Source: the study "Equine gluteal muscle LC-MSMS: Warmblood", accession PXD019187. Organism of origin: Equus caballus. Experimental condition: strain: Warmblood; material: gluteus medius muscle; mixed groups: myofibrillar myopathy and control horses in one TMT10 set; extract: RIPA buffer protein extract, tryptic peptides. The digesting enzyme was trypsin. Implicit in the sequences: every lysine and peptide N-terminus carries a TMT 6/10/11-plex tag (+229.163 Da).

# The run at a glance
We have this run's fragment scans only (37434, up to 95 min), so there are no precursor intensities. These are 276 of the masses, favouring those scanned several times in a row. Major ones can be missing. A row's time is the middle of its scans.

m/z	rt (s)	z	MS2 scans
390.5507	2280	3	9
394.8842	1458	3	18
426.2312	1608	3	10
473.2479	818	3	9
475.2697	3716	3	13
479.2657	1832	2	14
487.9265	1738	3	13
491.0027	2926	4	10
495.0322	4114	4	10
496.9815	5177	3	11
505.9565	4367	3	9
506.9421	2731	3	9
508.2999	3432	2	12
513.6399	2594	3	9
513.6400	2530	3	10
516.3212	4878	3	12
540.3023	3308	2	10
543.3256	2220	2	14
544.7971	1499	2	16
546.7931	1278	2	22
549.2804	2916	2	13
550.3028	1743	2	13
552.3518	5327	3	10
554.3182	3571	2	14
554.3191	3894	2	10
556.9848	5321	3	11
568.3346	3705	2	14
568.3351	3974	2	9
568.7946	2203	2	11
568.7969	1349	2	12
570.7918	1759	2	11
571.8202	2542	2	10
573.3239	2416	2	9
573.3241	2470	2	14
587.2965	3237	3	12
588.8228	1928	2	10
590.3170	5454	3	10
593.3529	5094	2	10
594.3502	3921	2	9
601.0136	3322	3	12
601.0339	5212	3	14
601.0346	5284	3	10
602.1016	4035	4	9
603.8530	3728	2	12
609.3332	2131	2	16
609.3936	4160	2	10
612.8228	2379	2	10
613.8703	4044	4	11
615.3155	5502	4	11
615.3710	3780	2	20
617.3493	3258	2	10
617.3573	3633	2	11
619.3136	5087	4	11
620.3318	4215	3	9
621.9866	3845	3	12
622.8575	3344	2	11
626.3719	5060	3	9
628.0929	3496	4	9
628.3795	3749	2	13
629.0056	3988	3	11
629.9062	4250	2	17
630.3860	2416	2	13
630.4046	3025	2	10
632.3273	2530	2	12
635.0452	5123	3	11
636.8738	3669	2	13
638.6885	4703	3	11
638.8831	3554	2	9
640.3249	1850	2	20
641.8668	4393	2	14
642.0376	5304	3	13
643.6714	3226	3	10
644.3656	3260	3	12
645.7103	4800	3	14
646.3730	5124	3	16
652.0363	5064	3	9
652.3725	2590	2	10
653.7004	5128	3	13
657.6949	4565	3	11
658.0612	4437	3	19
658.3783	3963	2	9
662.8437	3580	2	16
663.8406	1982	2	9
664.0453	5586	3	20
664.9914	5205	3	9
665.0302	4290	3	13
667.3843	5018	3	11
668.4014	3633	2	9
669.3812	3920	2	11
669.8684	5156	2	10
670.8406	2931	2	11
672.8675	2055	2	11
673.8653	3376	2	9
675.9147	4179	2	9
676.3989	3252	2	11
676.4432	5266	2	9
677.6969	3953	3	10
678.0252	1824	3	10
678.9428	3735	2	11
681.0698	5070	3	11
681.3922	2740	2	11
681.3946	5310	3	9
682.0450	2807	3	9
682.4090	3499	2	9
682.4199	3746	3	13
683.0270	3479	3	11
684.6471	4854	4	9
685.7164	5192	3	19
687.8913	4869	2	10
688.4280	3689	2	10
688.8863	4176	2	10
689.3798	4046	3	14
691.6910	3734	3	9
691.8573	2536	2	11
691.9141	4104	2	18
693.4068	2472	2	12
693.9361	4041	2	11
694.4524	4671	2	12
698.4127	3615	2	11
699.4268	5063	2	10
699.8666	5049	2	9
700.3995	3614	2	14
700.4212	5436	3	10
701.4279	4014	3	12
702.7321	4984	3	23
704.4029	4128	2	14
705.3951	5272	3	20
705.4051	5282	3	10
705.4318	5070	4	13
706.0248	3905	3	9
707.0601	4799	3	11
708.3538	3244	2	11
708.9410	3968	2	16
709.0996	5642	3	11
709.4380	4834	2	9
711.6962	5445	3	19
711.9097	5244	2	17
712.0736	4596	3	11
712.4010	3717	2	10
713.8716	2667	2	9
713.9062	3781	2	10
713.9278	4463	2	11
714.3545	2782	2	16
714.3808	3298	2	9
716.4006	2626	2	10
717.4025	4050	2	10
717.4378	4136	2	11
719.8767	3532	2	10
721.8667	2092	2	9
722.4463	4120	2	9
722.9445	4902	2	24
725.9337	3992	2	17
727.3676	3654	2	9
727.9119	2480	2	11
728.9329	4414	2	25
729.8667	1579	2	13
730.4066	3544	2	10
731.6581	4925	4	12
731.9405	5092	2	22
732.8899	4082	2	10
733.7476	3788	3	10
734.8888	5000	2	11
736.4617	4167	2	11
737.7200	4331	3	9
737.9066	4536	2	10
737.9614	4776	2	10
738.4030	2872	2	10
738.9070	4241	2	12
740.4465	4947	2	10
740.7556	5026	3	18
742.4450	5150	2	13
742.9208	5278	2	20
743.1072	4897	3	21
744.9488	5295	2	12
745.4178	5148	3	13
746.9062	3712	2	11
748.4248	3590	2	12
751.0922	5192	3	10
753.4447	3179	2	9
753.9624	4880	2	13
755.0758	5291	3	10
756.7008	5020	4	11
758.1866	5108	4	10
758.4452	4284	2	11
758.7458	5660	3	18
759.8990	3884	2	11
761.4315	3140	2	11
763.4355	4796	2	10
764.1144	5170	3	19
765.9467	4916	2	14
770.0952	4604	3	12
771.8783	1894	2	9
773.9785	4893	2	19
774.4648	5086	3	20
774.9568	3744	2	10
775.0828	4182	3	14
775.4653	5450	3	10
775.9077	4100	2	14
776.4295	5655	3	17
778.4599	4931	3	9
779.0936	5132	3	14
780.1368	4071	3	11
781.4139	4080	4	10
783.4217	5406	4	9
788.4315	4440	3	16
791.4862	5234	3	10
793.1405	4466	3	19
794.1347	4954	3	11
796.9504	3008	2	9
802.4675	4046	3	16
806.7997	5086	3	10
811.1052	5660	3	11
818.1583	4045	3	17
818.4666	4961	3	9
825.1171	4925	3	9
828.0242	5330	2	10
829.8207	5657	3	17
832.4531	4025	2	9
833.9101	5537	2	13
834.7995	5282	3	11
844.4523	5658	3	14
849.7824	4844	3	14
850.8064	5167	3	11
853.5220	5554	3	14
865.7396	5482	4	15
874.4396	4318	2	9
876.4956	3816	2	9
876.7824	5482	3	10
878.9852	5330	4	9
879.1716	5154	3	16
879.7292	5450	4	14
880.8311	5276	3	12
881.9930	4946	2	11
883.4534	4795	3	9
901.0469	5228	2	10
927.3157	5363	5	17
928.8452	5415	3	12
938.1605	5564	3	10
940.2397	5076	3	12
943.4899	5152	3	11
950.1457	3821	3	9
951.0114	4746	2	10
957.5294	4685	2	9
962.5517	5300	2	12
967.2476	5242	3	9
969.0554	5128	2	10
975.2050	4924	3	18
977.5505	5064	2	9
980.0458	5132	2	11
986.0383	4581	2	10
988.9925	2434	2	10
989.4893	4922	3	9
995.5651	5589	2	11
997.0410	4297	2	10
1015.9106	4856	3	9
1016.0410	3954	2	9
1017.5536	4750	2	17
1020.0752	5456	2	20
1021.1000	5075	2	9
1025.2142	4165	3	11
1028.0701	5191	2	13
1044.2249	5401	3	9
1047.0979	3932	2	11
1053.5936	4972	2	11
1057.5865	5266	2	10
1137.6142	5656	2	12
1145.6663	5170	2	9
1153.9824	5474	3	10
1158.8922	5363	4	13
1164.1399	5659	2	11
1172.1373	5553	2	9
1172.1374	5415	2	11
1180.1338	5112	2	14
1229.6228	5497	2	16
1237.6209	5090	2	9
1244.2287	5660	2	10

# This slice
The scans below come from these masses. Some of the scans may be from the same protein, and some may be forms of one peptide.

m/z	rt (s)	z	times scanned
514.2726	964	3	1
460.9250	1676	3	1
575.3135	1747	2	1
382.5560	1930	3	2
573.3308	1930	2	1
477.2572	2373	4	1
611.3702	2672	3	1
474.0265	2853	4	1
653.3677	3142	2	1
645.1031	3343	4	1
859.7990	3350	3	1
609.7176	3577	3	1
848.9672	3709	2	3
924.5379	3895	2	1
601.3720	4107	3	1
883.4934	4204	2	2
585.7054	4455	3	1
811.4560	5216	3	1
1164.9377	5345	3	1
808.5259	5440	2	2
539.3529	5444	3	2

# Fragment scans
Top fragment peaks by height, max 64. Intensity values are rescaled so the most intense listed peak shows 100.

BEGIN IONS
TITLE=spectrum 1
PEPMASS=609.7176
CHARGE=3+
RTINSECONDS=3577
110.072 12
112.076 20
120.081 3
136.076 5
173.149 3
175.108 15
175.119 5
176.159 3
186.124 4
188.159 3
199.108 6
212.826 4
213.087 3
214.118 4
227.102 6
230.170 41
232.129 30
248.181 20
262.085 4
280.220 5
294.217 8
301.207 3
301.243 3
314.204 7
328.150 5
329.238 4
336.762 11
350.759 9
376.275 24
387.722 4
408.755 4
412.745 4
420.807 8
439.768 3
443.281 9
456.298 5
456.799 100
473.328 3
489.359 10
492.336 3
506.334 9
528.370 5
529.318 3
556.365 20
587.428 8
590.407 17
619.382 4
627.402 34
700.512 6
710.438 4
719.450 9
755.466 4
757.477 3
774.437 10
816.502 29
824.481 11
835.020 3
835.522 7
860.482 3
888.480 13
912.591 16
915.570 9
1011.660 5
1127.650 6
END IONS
Interpretation: KLPDVPETLK
Assignment confidence: 0.99
From: Large ribosomal subunit protein uL30 (RPL7, A0A3Q2IA43)
Identified fragments:
y1: 376.275
y2: 489.359
y3: 590.407
y4: 719.450
y5: 816.502
y5++: 408.755
y6: 915.570
y8: 1127.650
b1: 587.428
b1++: 294.217
b2: 700.512
b2++: 350.759
b4: 912.591
b4++: 456.799
b5: 1011.660
b5++: 506.334
b7++: 619.382
int. PE-CO: 199.108
int. PD: 213.087
int. PE: 227.102
int. PET: 328.150
cleaved tag: 230.170

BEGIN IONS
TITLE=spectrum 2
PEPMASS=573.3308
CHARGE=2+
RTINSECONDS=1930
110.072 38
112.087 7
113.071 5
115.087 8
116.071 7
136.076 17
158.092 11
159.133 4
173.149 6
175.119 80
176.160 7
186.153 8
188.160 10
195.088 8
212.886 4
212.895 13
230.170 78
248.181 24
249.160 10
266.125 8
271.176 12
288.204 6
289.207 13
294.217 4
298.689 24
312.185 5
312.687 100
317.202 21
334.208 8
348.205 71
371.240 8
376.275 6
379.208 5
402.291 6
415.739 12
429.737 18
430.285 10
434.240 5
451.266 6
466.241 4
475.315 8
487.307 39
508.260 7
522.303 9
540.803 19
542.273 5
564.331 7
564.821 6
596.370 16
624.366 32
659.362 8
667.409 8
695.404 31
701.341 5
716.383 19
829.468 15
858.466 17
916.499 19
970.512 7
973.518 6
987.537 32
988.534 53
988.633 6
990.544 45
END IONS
Interpretation: SLGHAYIR
Assignment confidence: 0.99
From: Palmitoyl-protein thioesterase ABHD10, mitochondrial (ABHD10, F6ZNA7)
Identified fragments:
y1: 175.119
y2: 288.204
y3: 451.266
y4: 522.303
y5: 659.362
y6: 716.383
y7: 829.468
b1: 317.202
b2: 430.285
b3: 487.307
b4: 624.366
b4++: 312.687
b5: 695.404
b5++: 348.205
b6: 858.466
b6++: 429.737
y1-NH3: 158.092
y2-NH3: 271.176
y3-NH3: 434.240
a1: 289.207
a2: 402.291
a4: 596.370
a5: 667.409
precursor-H2O++: 564.331
precursor-NH3++: 564.821
int. GH: 195.088
int. GHA: 266.125
int. LGHA: 379.208
immonium H: 110.072
immonium R-NH3: 112.087
immonium Y: 136.076
cleaved tag: 230.170

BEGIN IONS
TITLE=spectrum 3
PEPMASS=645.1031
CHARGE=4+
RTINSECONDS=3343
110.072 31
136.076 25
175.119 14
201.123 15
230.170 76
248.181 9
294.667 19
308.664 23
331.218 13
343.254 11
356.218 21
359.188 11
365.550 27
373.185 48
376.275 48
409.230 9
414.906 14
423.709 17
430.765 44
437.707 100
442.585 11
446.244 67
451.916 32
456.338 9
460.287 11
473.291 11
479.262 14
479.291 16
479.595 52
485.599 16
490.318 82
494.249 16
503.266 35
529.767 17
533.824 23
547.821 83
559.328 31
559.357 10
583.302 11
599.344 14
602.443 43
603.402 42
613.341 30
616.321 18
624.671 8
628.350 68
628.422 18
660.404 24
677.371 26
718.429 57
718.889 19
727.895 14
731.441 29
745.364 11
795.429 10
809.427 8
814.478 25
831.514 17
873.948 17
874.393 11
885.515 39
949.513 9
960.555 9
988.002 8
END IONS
Interpretation: TGDKPHMQTYEIDLNK
Assignment confidence: 0.99
From: Succinate dehydrogenase [ubiquinone] iron-sulfur subunit, mitochondrial (SDHB, A0A9L0SBP9)
Identified fragments:
y1: 376.275
y2: 490.318
y3: 603.402
y4: 718.429
y5: 831.514
y6: 960.555
b1: 331.218
b3: 503.266
b4++: 430.765
b5++: 479.291
b6++: 547.821
b6+++: 365.550
b7++: 613.341
b7+++: 409.230
b8++: 677.371
b8+++: 451.916
b9++: 727.895
b9+++: 485.599
b10++: 809.427
b11++: 873.948
b13++: 988.002
y2-NH3: 473.291
b9-H2O++: 718.889
immonium H: 110.072
immonium Y: 136.076
cleaved tag: 230.170

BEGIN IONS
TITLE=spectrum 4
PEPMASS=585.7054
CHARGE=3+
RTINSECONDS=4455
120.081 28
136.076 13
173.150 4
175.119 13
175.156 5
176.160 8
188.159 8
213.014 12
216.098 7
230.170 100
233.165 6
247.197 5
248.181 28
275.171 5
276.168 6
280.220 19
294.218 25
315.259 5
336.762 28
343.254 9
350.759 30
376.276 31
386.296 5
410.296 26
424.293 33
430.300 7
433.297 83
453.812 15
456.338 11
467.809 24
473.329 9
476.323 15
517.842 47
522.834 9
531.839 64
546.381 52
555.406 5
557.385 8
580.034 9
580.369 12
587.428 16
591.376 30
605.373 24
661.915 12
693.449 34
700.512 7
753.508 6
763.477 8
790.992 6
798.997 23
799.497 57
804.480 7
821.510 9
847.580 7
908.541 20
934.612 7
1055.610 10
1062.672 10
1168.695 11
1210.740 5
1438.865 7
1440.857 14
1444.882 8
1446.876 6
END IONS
Interpretation: KLQFFSLGK
Assignment confidence: 0.45
Also possible: KLQFSFLGK [0.40]; KLFQFSLGK [0.10]
From: C-type lectin domain-containing protein (MBL1, A0A9L0SQU7), if the peptide is right
Identified fragments (best match):
y1: 376.276
y2: 433.297
y3: 546.381
y7: 1055.610
y8: 1168.695
b1: 587.428
b1++: 294.218
b2: 700.512
b2++: 350.759
b6++: 605.373
b7++: 661.915
precursor-NH3+++: 580.034
immonium F: 120.081
cleaved tag: 230.170
precursor-NH3+++ isotope: 580.369

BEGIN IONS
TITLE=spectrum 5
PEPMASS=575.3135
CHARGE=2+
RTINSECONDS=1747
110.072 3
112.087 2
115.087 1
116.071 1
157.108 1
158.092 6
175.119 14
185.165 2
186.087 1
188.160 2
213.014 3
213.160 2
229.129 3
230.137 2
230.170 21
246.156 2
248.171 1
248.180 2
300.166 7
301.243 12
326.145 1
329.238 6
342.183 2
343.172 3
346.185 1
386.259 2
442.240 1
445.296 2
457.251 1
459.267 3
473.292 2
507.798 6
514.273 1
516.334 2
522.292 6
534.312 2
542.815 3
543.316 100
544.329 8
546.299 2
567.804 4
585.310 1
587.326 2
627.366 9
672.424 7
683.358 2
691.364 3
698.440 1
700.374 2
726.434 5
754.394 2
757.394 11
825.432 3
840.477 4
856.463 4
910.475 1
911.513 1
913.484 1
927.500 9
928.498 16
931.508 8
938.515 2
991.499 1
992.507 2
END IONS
Interpretation: VGSAM[Oxidation]VNAR
Assignment confidence: 0.99
From: Coagulation factor XIII A chain (F13A1, F6UZI2)
Identified fragments:
y1: 175.119
y2: 246.156
y4: 459.267
y4++: 230.137
b1: 329.238
b2: 386.259
b3: 473.292
b4: 544.329
b5: 691.364
y1-H2O: 157.108
y1-NH3: 158.092
y2-NH3: 229.129
y3-H2O: 342.183
y3-NH3: 343.172
y4-NH3: 442.240
y7-CH4SO: 700.374
y8-CH4SO: 757.394
b5-CH4SO: 627.366
b6-CH4SO: 726.434
b7-CH4SO: 840.477
b8-CH4SO: 911.513
a1: 301.243
a3: 445.296
a4: 516.334
precursor-CH4SO++: 543.316
immonium R-NH3: 112.087
cleaved tag: 230.170

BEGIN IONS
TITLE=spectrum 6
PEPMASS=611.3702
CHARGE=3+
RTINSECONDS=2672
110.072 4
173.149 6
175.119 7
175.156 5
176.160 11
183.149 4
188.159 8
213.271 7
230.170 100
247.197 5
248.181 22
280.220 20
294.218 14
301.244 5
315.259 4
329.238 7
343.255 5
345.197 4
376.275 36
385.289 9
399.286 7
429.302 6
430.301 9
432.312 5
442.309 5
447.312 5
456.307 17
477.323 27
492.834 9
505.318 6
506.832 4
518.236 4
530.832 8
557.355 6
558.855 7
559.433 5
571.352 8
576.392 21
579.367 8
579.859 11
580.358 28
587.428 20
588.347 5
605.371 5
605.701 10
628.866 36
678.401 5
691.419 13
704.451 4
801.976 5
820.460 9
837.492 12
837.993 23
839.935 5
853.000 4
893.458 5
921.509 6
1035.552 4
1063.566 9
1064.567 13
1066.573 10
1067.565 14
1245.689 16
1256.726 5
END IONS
Interpretation: KPLNTEDVTK
Assignment confidence: 0.99
From: Coagulation factor XIII A chain (F13A1, F6UZI2)
Identified fragments:
y1: 376.275
y2: 477.323
y3: 576.392
y4: 691.419
y5: 820.460
y6: 921.509
y7: 1035.552
y9: 1245.689
b1: 587.428
b1++: 294.218
b3++: 399.286
b4++: 456.307
b5++: 506.832
b6++: 571.352
b7: 1256.726
b7++: 628.866
b8++: 678.401
a1: 559.433
precursor-H2O+++: 605.371
precursor-NH3+++: 605.701
cleaved tag: 230.170

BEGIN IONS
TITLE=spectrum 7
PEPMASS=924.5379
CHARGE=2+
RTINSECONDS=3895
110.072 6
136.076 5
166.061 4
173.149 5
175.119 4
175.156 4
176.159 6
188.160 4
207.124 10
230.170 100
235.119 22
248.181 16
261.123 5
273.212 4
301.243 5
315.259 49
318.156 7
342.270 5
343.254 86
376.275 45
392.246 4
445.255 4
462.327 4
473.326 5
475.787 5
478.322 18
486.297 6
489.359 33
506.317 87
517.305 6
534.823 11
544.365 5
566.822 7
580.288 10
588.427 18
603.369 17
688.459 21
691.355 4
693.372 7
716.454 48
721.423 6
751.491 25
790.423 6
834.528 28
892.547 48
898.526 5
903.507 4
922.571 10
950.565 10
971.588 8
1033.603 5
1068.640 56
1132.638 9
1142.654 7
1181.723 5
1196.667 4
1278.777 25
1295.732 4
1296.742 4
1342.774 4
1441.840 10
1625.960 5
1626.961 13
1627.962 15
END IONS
Interpretation: IYPLPHM[Oxidation]YVIK
Assignment confidence: 0.99
From: Succinate dehydrogenase [ubiquinone] iron-sulfur subunit, mitochondrial (SDHB, A0A9L0SBP9)
Identified fragments:
y1: 376.275
y2: 489.359
y3: 588.427
y4: 751.491
y5: 898.526
y7: 1132.638
y7++: 566.822
y9: 1342.774
b1: 343.254
b2: 506.317
b3: 603.369
b4: 716.454
b6: 950.565
b6++: 475.787
y5-CH4SO: 834.528
y6-CH4SO: 971.588
y7-CH4SO: 1068.640
y7-CH4SO++: 534.823
y8-CH4SO: 1181.723
y9-CH4SO: 1278.777
y10-CH4SO: 1441.840
b7-CH4SO: 1033.603
b8-CH4SO: 1196.667
b9-CH4SO: 1295.732
a1: 315.259
a2: 478.322
a4: 688.459
a6: 922.571
precursor-CH4SO++: 892.547
int. PH-CO: 207.124
int. PH: 235.119
int. YP: 261.123
int. PLPH: 445.255
immonium H: 110.072
immonium Y: 136.076
cleaved tag: 230.170
b9-CH4SO isotope: 1296.742

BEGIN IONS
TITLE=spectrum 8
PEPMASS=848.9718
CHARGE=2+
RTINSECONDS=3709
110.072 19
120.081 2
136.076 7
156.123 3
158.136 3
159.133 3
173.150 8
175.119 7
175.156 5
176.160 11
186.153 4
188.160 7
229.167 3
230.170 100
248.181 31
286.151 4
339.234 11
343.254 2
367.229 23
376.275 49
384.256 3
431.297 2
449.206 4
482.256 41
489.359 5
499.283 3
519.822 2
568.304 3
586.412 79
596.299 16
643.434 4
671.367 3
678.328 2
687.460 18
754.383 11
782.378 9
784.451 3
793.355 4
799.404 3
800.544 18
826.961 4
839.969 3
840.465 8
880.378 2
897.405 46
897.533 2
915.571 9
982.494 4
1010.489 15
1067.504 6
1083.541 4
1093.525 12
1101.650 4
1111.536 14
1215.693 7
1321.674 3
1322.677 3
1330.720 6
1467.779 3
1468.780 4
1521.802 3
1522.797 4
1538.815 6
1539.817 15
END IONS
Interpretation: HDNWDLTPLK
Assignment confidence: 0.99
From: Paraoxonase (PON3, A0A9L0RNJ9)
Identified fragments:
y1: 376.275
y2: 489.359
y3: 586.412
y4: 687.460
y5: 800.544
y6: 915.571
y7: 1101.650
y8: 1215.693
y9: 1330.720
b1: 367.229
b2: 482.256
b3: 596.299
b4: 782.378
b5: 897.405
b5++: 449.206
b6: 1010.489
b7: 1111.536
b9: 1321.674
b5-NH3: 880.378
b7-H2O: 1093.525
a1: 339.234
a3: 568.304
a4: 754.383
a6: 982.494
a7: 1083.541
precursor-H2O++: 839.969
precursor-NH3++: 840.465
immonium H: 110.072
cleaved tag: 230.170
b9 isotope: 1322.677

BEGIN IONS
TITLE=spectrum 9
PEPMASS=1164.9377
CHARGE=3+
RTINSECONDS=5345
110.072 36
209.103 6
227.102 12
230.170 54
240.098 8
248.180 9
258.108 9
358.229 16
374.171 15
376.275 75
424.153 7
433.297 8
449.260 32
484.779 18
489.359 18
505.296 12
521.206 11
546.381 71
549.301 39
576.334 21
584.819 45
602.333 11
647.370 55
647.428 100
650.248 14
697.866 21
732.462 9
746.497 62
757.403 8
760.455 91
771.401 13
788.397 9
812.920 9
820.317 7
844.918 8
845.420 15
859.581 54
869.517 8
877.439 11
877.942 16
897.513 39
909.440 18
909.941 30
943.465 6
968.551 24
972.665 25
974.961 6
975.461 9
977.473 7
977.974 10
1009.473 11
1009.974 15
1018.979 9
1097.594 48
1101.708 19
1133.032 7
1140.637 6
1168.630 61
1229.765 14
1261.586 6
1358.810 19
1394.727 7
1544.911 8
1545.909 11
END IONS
Interpretation: QFAAIHAEAPEFM[Oxidation]EMSVEQEILVTGIK
Assignment confidence: 0.95
From: H(+)-transporting two-sector ATPase (ATP5F1B, A0A9L0TKA3)
Identified fragments:
y1: 376.275
y2: 489.359
y3: 546.381
y4: 647.428
y5: 746.497
y6: 859.581
y7: 972.665
y8: 1101.708
y9: 1229.765
y10: 1358.810
y12: 1544.911
b1: 358.229
b2: 505.296
b3: 576.334
b4: 647.370
b5: 760.455
b6: 897.513
b6++: 449.260
b7: 968.551
b7++: 484.779
b8: 1097.594
b8++: 549.301
b9: 1168.630
b9++: 584.819
b11: 1394.727
b11++: 697.866
b12++: 771.401
b13++: 844.918
b14++: 909.440
b15++: 974.961
b16-H2O++: 1009.473
a5: 732.462
a6: 869.517
a9: 1140.637
int. HA: 209.103
int. PE: 227.102
int. EQ-H2O: 240.098
int. EQ: 258.108
int. PEF: 374.171
int. EFM[Oxidation]: 424.153
int. PEFM[Oxidation]: 521.206
int. PEFM[Oxidation]E: 650.248
immonium H: 110.072
cleaved tag: 230.170
b13++ isotope: 845.420
b14++ isotope: 909.941
b15++ isotope: 975.461
b16-H2O++ isotope: 1009.974
y12 isotope: 1545.909

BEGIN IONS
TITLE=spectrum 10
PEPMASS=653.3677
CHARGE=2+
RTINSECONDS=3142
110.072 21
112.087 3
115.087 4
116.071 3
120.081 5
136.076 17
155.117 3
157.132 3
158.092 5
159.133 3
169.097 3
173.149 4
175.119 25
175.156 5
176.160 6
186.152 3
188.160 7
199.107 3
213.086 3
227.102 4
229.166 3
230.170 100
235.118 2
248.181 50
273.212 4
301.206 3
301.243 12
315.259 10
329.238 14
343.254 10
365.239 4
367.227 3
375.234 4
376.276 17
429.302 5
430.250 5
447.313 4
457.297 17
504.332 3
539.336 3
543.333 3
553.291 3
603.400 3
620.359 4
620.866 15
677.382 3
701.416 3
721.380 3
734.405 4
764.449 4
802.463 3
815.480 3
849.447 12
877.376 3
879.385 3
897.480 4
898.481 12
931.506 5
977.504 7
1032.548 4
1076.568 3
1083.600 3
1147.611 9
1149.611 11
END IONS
Interpretation: VQPFTETVR
Assignment confidence: 0.99
From: Alpha-2-macroglobulin (A2M, F6QAD8)
Identified fragments:
y1: 175.119
y3: 375.234
y7: 849.447
y8: 977.504
b1: 329.238
b2: 457.297
b4: 701.416
b5: 802.463
b6: 931.506
b7: 1032.548
y1-NH3: 158.092
a1: 301.243
a2: 429.302
immonium R-NH3: 112.087
immonium F: 120.081
cleaved tag: 230.170

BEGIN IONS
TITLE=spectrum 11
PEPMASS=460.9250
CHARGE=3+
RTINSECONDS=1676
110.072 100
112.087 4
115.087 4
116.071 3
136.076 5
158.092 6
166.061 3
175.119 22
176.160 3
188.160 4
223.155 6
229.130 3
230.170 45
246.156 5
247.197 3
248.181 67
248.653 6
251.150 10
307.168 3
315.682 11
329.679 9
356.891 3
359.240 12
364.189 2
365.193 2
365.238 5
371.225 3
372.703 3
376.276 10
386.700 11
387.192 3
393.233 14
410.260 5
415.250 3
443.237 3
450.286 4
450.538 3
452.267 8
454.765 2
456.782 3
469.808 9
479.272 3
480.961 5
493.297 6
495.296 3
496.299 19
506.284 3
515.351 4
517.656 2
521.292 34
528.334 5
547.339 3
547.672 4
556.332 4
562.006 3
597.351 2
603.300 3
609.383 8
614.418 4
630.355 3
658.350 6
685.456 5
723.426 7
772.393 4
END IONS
Interpretation: YQHNIHLAR
Assignment confidence: 0.99
From: Nicotinamide-nucleotide adenylyltransferase (NMNAT3, A0A9L0RJ69)
Identified fragments:
y1: 175.119
y2: 246.156
y3: 359.240
y4: 496.299
y4++: 248.653
y5: 609.383
y6: 723.426
b1: 393.233
b2: 521.292
b3: 658.350
b3++: 329.679
b4: 772.393
b4++: 386.700
y1-NH3: 158.092
y2-NH3: 229.130
y4-NH3: 479.272
a1: 365.238
a2: 493.297
a3: 630.355
int. IH-CO: 223.155
int. IH: 251.150
int. HNI: 365.193
immonium H: 110.072
immonium R-NH3: 112.087
immonium Y: 136.076
cleaved tag: 230.170

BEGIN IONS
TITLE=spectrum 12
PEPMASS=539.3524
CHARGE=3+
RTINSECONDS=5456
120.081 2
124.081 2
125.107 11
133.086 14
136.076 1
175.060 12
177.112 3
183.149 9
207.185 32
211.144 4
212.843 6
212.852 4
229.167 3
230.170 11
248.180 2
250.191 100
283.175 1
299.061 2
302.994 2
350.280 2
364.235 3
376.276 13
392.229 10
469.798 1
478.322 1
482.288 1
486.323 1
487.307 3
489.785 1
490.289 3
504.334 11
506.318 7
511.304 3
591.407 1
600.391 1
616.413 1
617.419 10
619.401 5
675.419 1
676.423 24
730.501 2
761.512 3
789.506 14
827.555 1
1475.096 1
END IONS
Interpretation: YILGLPILQK
Assignment confidence: 0.99
From: Nicotinamide-nucleotide adenylyltransferase (NMNAT3, A0A9L0RJ69)
Identified fragments:
y1: 376.276
y2: 504.334
y3: 617.419
y4: 730.501
y5: 827.555
b2: 506.318
b3: 619.401
b4: 676.423
b5: 789.506
y2-H2O: 486.323
y2-NH3: 487.307
y3-NH3: 600.391
a2: 478.322
a3: 591.407
a5: 761.512
immonium Y: 136.076
cleaved tag: 230.170

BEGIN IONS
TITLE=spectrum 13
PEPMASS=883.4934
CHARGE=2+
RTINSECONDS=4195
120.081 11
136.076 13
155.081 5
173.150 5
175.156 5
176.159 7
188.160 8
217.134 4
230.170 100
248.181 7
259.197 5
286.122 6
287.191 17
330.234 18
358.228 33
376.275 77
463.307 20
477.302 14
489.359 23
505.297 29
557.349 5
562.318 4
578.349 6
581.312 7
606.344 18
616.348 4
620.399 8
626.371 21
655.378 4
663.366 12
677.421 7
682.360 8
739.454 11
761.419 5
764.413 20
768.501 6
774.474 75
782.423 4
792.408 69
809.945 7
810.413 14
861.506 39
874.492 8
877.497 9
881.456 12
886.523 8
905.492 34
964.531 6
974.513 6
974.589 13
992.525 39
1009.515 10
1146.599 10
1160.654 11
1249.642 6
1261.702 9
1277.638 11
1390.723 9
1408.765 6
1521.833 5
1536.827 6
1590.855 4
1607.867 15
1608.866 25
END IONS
Interpretation: GAMYLLGGLTAGGVTR
Assignment confidence: 0.60
Also possible: FLYQLHETEK [0.10]
From: Multiple epidermal growth factor-like domains protein 8 (MEGF8, A0A9L0RDD3), if the peptide is right
Identified fragments (best match):
y14: 1408.765
b1: 287.191
b2: 358.228
b8: 992.525
y14-H2O: 1390.723
b8-H2O: 974.513
a1: 259.197
a2: 330.234
precursor-H2O++: 874.492
immonium Y: 136.076
cleaved tag: 230.170

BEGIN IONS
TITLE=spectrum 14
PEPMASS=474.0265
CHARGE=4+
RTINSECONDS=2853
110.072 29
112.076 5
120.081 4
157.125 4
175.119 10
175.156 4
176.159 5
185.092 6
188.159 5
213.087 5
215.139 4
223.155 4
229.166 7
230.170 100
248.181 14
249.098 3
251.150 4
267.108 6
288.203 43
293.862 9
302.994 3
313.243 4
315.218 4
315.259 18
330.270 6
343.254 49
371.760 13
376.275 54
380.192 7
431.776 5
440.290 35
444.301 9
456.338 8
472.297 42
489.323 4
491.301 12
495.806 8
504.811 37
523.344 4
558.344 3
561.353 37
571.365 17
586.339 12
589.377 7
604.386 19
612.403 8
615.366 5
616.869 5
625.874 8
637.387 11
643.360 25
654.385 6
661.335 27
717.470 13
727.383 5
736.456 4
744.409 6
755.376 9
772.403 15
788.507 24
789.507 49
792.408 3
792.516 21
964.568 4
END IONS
Interpretation: ELNGTASEEKK
Assignment confidence: 0.85
Identified fragments:
y1: 376.275
y7++: 625.874
y8++: 654.385
b2: 472.297
b3: 586.339
b4: 643.360
b5: 744.409
y7-H2O++: 616.869
b5-NH3: 727.383
a2: 444.301
a3: 558.344
a4: 615.366
cleaved tag: 230.170

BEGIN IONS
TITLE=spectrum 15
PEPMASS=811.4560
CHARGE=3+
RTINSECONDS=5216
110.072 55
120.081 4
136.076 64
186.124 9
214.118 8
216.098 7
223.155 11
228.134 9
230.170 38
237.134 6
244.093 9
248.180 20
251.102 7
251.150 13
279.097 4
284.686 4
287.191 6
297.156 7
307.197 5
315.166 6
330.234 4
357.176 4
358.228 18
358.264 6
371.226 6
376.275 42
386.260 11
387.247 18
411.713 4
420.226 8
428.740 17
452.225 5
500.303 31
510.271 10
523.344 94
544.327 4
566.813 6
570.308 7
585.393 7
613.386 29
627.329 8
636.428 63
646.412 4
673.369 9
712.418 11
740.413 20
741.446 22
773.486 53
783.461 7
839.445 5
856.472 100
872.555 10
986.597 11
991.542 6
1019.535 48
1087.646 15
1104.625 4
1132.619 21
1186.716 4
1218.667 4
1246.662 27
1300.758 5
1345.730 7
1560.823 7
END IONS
Interpretation: GVNLQDYLNVTNVHLFK
Assignment confidence: 0.99
From: Coagulation factor XIII A chain (F13A1, F6UZI2)
Identified fragments:
y1: 376.275
y2: 523.344
y3: 636.428
y4: 773.486
y4++: 387.247
y5: 872.555
y6: 986.597
y7: 1087.646
y7++: 544.327
y8: 1186.716
y9: 1300.758
b1: 287.191
b2: 386.260
b3: 500.303
b4: 613.386
b5: 741.446
b6: 856.472
b7: 1019.535
b8: 1132.619
b9: 1246.662
b10: 1345.730
b12: 1560.823
b6-NH3: 839.445
a2: 358.264
a4: 585.393
a7: 991.542
a8: 1104.625
a9: 1218.667
int. VN-CO: 186.124
int. VN: 214.118
int. TN: 216.098
int. HL-CO: 223.155
int. NL: 228.134
int. VH: 237.134
int. QD: 244.093
int. DY-CO: 251.102
int. HL: 251.150
int. DY: 279.097
int. NVT-H2O: 297.156
int. NVT: 315.166
int. LQD: 357.176
int. TNVH: 452.225
immonium H: 110.072
immonium F: 120.081
immonium Y: 136.076
cleaved tag: 230.170

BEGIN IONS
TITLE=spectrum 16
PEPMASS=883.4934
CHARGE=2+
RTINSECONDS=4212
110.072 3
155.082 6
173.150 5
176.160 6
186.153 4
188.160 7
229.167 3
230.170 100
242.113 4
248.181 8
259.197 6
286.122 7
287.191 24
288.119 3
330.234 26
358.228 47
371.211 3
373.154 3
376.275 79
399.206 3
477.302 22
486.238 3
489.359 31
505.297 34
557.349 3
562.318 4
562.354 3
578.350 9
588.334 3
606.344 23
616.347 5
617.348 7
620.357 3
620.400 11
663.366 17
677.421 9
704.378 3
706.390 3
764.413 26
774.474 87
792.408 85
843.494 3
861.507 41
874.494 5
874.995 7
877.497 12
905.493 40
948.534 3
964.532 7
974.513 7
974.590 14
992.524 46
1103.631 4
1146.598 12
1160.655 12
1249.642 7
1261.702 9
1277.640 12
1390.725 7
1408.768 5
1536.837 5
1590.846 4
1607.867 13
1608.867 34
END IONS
Interpretation: GAMYLLGGLTAGGVTR
Assignment confidence: 0.60
Also possible: QQLREFEETK [0.15]
From: Multiple epidermal growth factor-like domains protein 8 (MEGF8, A0A9L0RDD3), if the peptide is right
Identified fragments (best match):
y14: 1408.768
b1: 287.191
b2: 358.228
b8: 992.524
y14-H2O: 1390.725
b8-H2O: 974.513
a1: 259.197
a2: 330.234
precursor-H2O++: 874.494
precursor-NH3++: 874.995
cleaved tag: 230.170

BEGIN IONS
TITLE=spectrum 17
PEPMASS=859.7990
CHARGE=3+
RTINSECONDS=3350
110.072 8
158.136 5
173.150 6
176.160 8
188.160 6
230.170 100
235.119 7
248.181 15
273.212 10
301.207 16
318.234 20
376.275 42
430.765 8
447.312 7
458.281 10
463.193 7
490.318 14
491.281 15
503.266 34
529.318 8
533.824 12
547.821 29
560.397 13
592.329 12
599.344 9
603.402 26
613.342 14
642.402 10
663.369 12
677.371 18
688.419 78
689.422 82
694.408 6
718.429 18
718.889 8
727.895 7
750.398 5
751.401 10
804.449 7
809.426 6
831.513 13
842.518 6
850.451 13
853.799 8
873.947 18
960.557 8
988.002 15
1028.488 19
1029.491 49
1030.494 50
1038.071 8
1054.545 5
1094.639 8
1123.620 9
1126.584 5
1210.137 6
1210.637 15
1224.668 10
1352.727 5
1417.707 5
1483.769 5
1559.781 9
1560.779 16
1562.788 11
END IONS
Same neutral mass as scan 3, in a different charge state and at about the same time. Recurring here: that scan's b11++, b13++, y1, y2, y3, y4, y5 and y6.
Interpretation: TGDKPHMQTYEIDLNK
Assignment confidence: 0.99
From: Succinate dehydrogenase [ubiquinone] iron-sulfur subunit, mitochondrial (SDHB, A0A9L0SBP9)
Identified fragments:
y1: 376.275
y2: 490.318
y3: 603.402
y4: 718.429
y5: 831.513
y6: 960.557
y7: 1123.620
y8: 1224.668
y9: 1352.727
y10: 1483.769
y13++: 1038.071
b3: 503.266
b4++: 430.765
b6: 1094.639
b6++: 547.821
b7++: 613.342
b8++: 677.371
b9++: 727.895
b10++: 809.426
b11++: 873.947
b13++: 988.002
b4-H2O: 842.518
b9-H2O++: 718.889
precursor-H2O+++: 853.799
immonium H: 110.072
cleaved tag: 230.170

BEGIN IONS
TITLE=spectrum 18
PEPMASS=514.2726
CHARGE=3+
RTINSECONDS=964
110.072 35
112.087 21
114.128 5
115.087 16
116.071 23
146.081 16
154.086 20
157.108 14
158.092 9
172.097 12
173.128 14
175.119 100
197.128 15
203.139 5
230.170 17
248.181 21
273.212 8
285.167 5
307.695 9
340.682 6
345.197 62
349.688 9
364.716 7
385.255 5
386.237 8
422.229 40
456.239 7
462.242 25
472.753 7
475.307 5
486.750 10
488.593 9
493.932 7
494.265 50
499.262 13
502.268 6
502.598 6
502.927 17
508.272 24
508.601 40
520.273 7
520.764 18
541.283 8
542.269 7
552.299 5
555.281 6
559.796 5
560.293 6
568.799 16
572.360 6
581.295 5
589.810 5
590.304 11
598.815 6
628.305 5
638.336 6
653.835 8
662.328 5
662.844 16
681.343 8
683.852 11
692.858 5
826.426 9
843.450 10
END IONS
Interpretation: DLRNDEHTRR
Assignment confidence: 0.99
From: Ras homolog family member A (RHOA, A0A3Q2HPM2)
Identified fragments:
y1: 175.119
y4++: 285.167
y5++: 349.688
y8++: 542.269
y9++: 598.815
b1: 345.197
b3++: 307.695
b4++: 364.716
b5: 843.450
b5++: 422.229
b6++: 486.750
b7++: 555.281
b9++: 683.852
y1-H2O: 157.108
y1-NH3: 158.092
y4-NH3: 552.299
y5-NH3: 681.343
y5-H2O++: 340.682
y9-H2O++: 589.810
y9-NH3++: 590.304
b5-NH3: 826.426
precursor-H2O+++: 508.272
precursor-NH3+++: 508.601
int. LRND: 499.262
immonium H: 110.072
immonium R-NH3: 112.087
cleaved tag: 230.170

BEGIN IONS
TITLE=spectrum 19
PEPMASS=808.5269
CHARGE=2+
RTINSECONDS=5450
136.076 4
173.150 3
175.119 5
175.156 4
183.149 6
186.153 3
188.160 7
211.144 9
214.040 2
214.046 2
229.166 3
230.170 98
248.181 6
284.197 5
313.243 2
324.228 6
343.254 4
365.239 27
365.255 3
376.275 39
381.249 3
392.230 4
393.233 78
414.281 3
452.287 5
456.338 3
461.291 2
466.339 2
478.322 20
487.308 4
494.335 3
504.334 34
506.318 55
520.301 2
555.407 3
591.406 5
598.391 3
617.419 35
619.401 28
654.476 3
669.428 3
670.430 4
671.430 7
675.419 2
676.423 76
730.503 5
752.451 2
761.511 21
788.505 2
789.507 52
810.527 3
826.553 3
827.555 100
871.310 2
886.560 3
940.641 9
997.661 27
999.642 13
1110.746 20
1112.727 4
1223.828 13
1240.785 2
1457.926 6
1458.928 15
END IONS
Same neutral mass as scan 12, at another charge and at about the same time. Recurring here: scan 12's b3, b4, b5, y1, y2, y3, y4 and y5.
Interpretation: YILGLPILQK
Assignment confidence: 0.99
From: Nicotinamide-nucleotide adenylyltransferase (NMNAT3, A0A9L0RJ69)
Identified fragments:
y1: 376.275
y2: 504.334
y3: 617.419
y4: 730.503
y5: 827.555
y5++: 414.281
y6: 940.641
y7: 997.661
y8: 1110.746
y9: 1223.828
b1: 393.233
b2: 506.318
b3: 619.401
b4: 676.423
b5: 789.507
b6: 886.560
b7: 999.642
b8: 1112.727
b9: 1240.785
y2-NH3: 487.308
y5-NH3: 810.527
a1: 365.239
a2: 478.322
a3: 591.406
a5: 761.511
int. LP-CO: 183.149
int. LP: 211.144
int. ILG: 284.197
int. LPI: 324.228
int. LGLP: 381.249
int. PILQ: 452.287
immonium Y: 136.076
cleaved tag: 230.170

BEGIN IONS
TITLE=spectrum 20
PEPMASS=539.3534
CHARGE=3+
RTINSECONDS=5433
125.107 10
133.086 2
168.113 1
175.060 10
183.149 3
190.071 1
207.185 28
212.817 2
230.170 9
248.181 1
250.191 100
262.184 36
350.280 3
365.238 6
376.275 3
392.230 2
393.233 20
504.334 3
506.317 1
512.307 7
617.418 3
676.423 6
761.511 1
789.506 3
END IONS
The same neutral mass as scan 19, at another charge and at about the same time. Recurring here: that scan's b1, b2, b4, b5, y1, y2 and y3.
Interpretation: YILGLPILQK
Assignment confidence: 0.99
From: Nicotinamide-nucleotide adenylyltransferase (NMNAT3, A0A9L0RJ69)
Identified fragments:
y1: 376.275
y2: 504.334
y3: 617.418
b1: 393.233
b2: 506.317
b4: 676.423
b5: 789.506
a1: 365.238
a5: 761.511
cleaved tag: 230.170

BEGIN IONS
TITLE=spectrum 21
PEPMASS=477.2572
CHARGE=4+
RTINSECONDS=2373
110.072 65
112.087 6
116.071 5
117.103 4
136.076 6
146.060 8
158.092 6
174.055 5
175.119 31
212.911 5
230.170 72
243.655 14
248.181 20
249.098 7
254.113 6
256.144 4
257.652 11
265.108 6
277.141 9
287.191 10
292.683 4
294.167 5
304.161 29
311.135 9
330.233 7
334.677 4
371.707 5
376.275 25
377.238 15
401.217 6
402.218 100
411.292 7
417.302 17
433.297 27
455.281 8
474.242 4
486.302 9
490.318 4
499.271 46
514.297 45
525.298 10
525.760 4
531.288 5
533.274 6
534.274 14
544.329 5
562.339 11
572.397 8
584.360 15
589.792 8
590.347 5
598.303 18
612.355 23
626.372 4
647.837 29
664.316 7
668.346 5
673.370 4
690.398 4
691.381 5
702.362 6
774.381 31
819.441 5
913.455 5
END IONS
Interpretation: GDPIVQHRPMLEER
Assignment confidence: 0.99
From: Signal transducer and activator of transcription (STAT3, A0A9L0SQC1)
Identified fragments:
y1: 175.119
y2: 304.161
y6: 774.381
y8++: 534.274
y9++: 598.303
y10++: 647.837
b1: 287.191
b2: 402.218
b3: 499.271
b4: 612.355
y1-NH3: 158.092
y7-NH3: 913.455
y8-NH3++: 525.760
y9-NH3++: 589.792
a4: 584.360
int. HR: 294.167
immonium H: 110.072
immonium R-NH3: 112.087
cleaved tag: 230.170

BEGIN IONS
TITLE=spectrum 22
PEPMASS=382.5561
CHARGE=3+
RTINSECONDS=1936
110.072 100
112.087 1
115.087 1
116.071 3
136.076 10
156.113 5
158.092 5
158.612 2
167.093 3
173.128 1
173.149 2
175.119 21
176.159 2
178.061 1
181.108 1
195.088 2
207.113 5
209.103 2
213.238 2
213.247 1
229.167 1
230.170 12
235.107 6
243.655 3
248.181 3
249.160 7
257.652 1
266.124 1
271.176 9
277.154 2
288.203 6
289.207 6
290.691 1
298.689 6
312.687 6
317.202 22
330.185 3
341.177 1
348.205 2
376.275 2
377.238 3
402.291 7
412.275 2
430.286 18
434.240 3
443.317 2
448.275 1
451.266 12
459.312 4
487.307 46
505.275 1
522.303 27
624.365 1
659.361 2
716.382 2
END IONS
Same neutral mass as scan 2, in a different charge state and at about the same time. Recurring here: that scan's b4++, b5++, y1, y2, y3, y4, y5 and y6.
Interpretation: SLGHAYIR
Assignment confidence: 0.99
From: Palmitoyl-protein thioesterase ABHD10, mitochondrial (ABHD10, F6ZNA7)
Identified fragments:
y1: 175.119
y2: 288.203
y3: 451.266
y4: 522.303
y5: 659.361
y5++: 330.185
y6: 716.382
b1: 317.202
b2: 430.286
b3: 487.307
b4: 624.365
b4++: 312.687
b5++: 348.205
y1-NH3: 158.092
y2-NH3: 271.176
y3-NH3: 434.240
y4-NH3: 505.275
b2-H2O: 412.275
a1: 289.207
a2: 402.291
a3: 459.312
int. GH-CO: 167.093
int. HA-CO: 181.108
int. GH: 195.088
int. AY-CO: 207.113
int. HA: 209.103
int. AY: 235.107
int. YI-CO: 249.160
int. GHA: 266.124
int. YI: 277.154
immonium H: 110.072
immonium R-NH3: 112.087
immonium Y: 136.076
cleaved tag: 230.170

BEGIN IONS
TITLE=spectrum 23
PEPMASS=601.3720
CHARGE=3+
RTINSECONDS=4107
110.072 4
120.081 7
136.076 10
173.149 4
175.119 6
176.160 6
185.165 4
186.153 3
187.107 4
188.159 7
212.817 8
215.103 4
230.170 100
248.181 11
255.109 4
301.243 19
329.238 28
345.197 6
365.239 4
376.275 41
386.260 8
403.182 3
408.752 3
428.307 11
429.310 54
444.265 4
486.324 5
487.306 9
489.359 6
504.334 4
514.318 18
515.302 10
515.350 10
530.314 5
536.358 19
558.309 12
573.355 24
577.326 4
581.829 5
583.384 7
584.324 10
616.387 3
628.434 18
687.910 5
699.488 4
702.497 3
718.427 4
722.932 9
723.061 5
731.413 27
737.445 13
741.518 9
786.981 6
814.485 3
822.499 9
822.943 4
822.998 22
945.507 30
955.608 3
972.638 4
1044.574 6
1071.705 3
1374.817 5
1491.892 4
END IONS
Interpretation: VVSTDVDVILRK
Assignment confidence: 0.98
From: Palmitoyl-protein thioesterase ABHD10, mitochondrial (ABHD10, F6ZNA7)
Identified fragments:
y1: 376.275
y5++: 429.310
y6: 972.638
y7: 1071.705
y7++: 536.358
y10: 1374.817
y10++: 687.910
y11++: 737.445
b1: 329.238
b2: 428.307
b4: 616.387
b5: 731.413
b7: 945.507
b8: 1044.574
y3-NH3: 628.434
y4-NH3: 741.518
y6-NH3: 955.608
a1: 301.243
int. VS: 187.107
int. DV: 215.103
int. VSTD: 403.182
cleaved tag: 230.170

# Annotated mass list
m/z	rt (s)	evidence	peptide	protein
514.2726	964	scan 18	DLRNDEHTRR	RHOA
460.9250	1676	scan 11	YQHNIHLAR	NMNAT3
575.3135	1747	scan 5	VGSAM[Oxidation]VNAR	F13A1
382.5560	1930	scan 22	SLGHAYIR	ABHD10
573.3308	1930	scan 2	SLGHAYIR	ABHD10
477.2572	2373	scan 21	GDPIVQHRPMLEER	STAT3
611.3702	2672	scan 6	KPLNTEDVTK	F13A1
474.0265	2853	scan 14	ELNGTASEEKK	-
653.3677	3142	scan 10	VQPFTETVR	A2M
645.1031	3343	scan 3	TGDKPHMQTYEIDLNK	SDHB
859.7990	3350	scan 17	TGDKPHMQTYEIDLNK	SDHB
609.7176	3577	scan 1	KLPDVPETLK	RPL7
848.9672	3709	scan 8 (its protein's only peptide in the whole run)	HDNWDLTPLK	PON3 (rests on one peptide)
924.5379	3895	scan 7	IYPLPHM[Oxidation]YVIK	SDHB
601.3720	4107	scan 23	VVSTDVDVILRK	ABHD10
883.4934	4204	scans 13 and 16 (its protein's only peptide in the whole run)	GAMYLLGGLTAGGVTR (uncertain)	MEGF8, if the peptide is right (rests on one peptide)
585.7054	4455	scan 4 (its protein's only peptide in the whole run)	KLQFFSLGK (only a guess)	MBL1, if the peptide is right (rests on one peptide)
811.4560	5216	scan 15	GVNLQDYLNVTNVHLFK	F13A1
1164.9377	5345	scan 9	QFAAIHAEAPEFM[Oxidation]EMSVEQEILVTGIK	ATP5F1B
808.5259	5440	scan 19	YILGLPILQK	NMNAT3
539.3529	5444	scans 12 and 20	YILGLPILQK	NMNAT3

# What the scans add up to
- Scans 2, 22 and 23: 2 peptides of Palmitoyl-protein thioesterase ABHD10, mitochondrial (ABHD10, F6ZNA7). These scans cover residues 102-109 and 264-275 of its 306 residues.
- Scans 3, 7 and 17: 2 peptides of Succinate dehydrogenase [ubiquinone] iron-sulfur subunit, mitochondrial (SDHB, A0A9L0SBP9). These scans cover residues 52-67 and 127-137 of its 289 residues.
- Scans 5, 6 and 15: 3 peptides of Coagulation factor XIII A chain (F13A1, F6UZI2). These scans cover residues 39-55, 262-270 and 505-514 of its 732 residues.
- Scans 11, 12, 19 and 20: 2 peptides of Nicotinamide-nucleotide adenylyltransferase (NMNAT3, A0A9L0RJ69). These scans cover residues 175-193 of its 244 residues.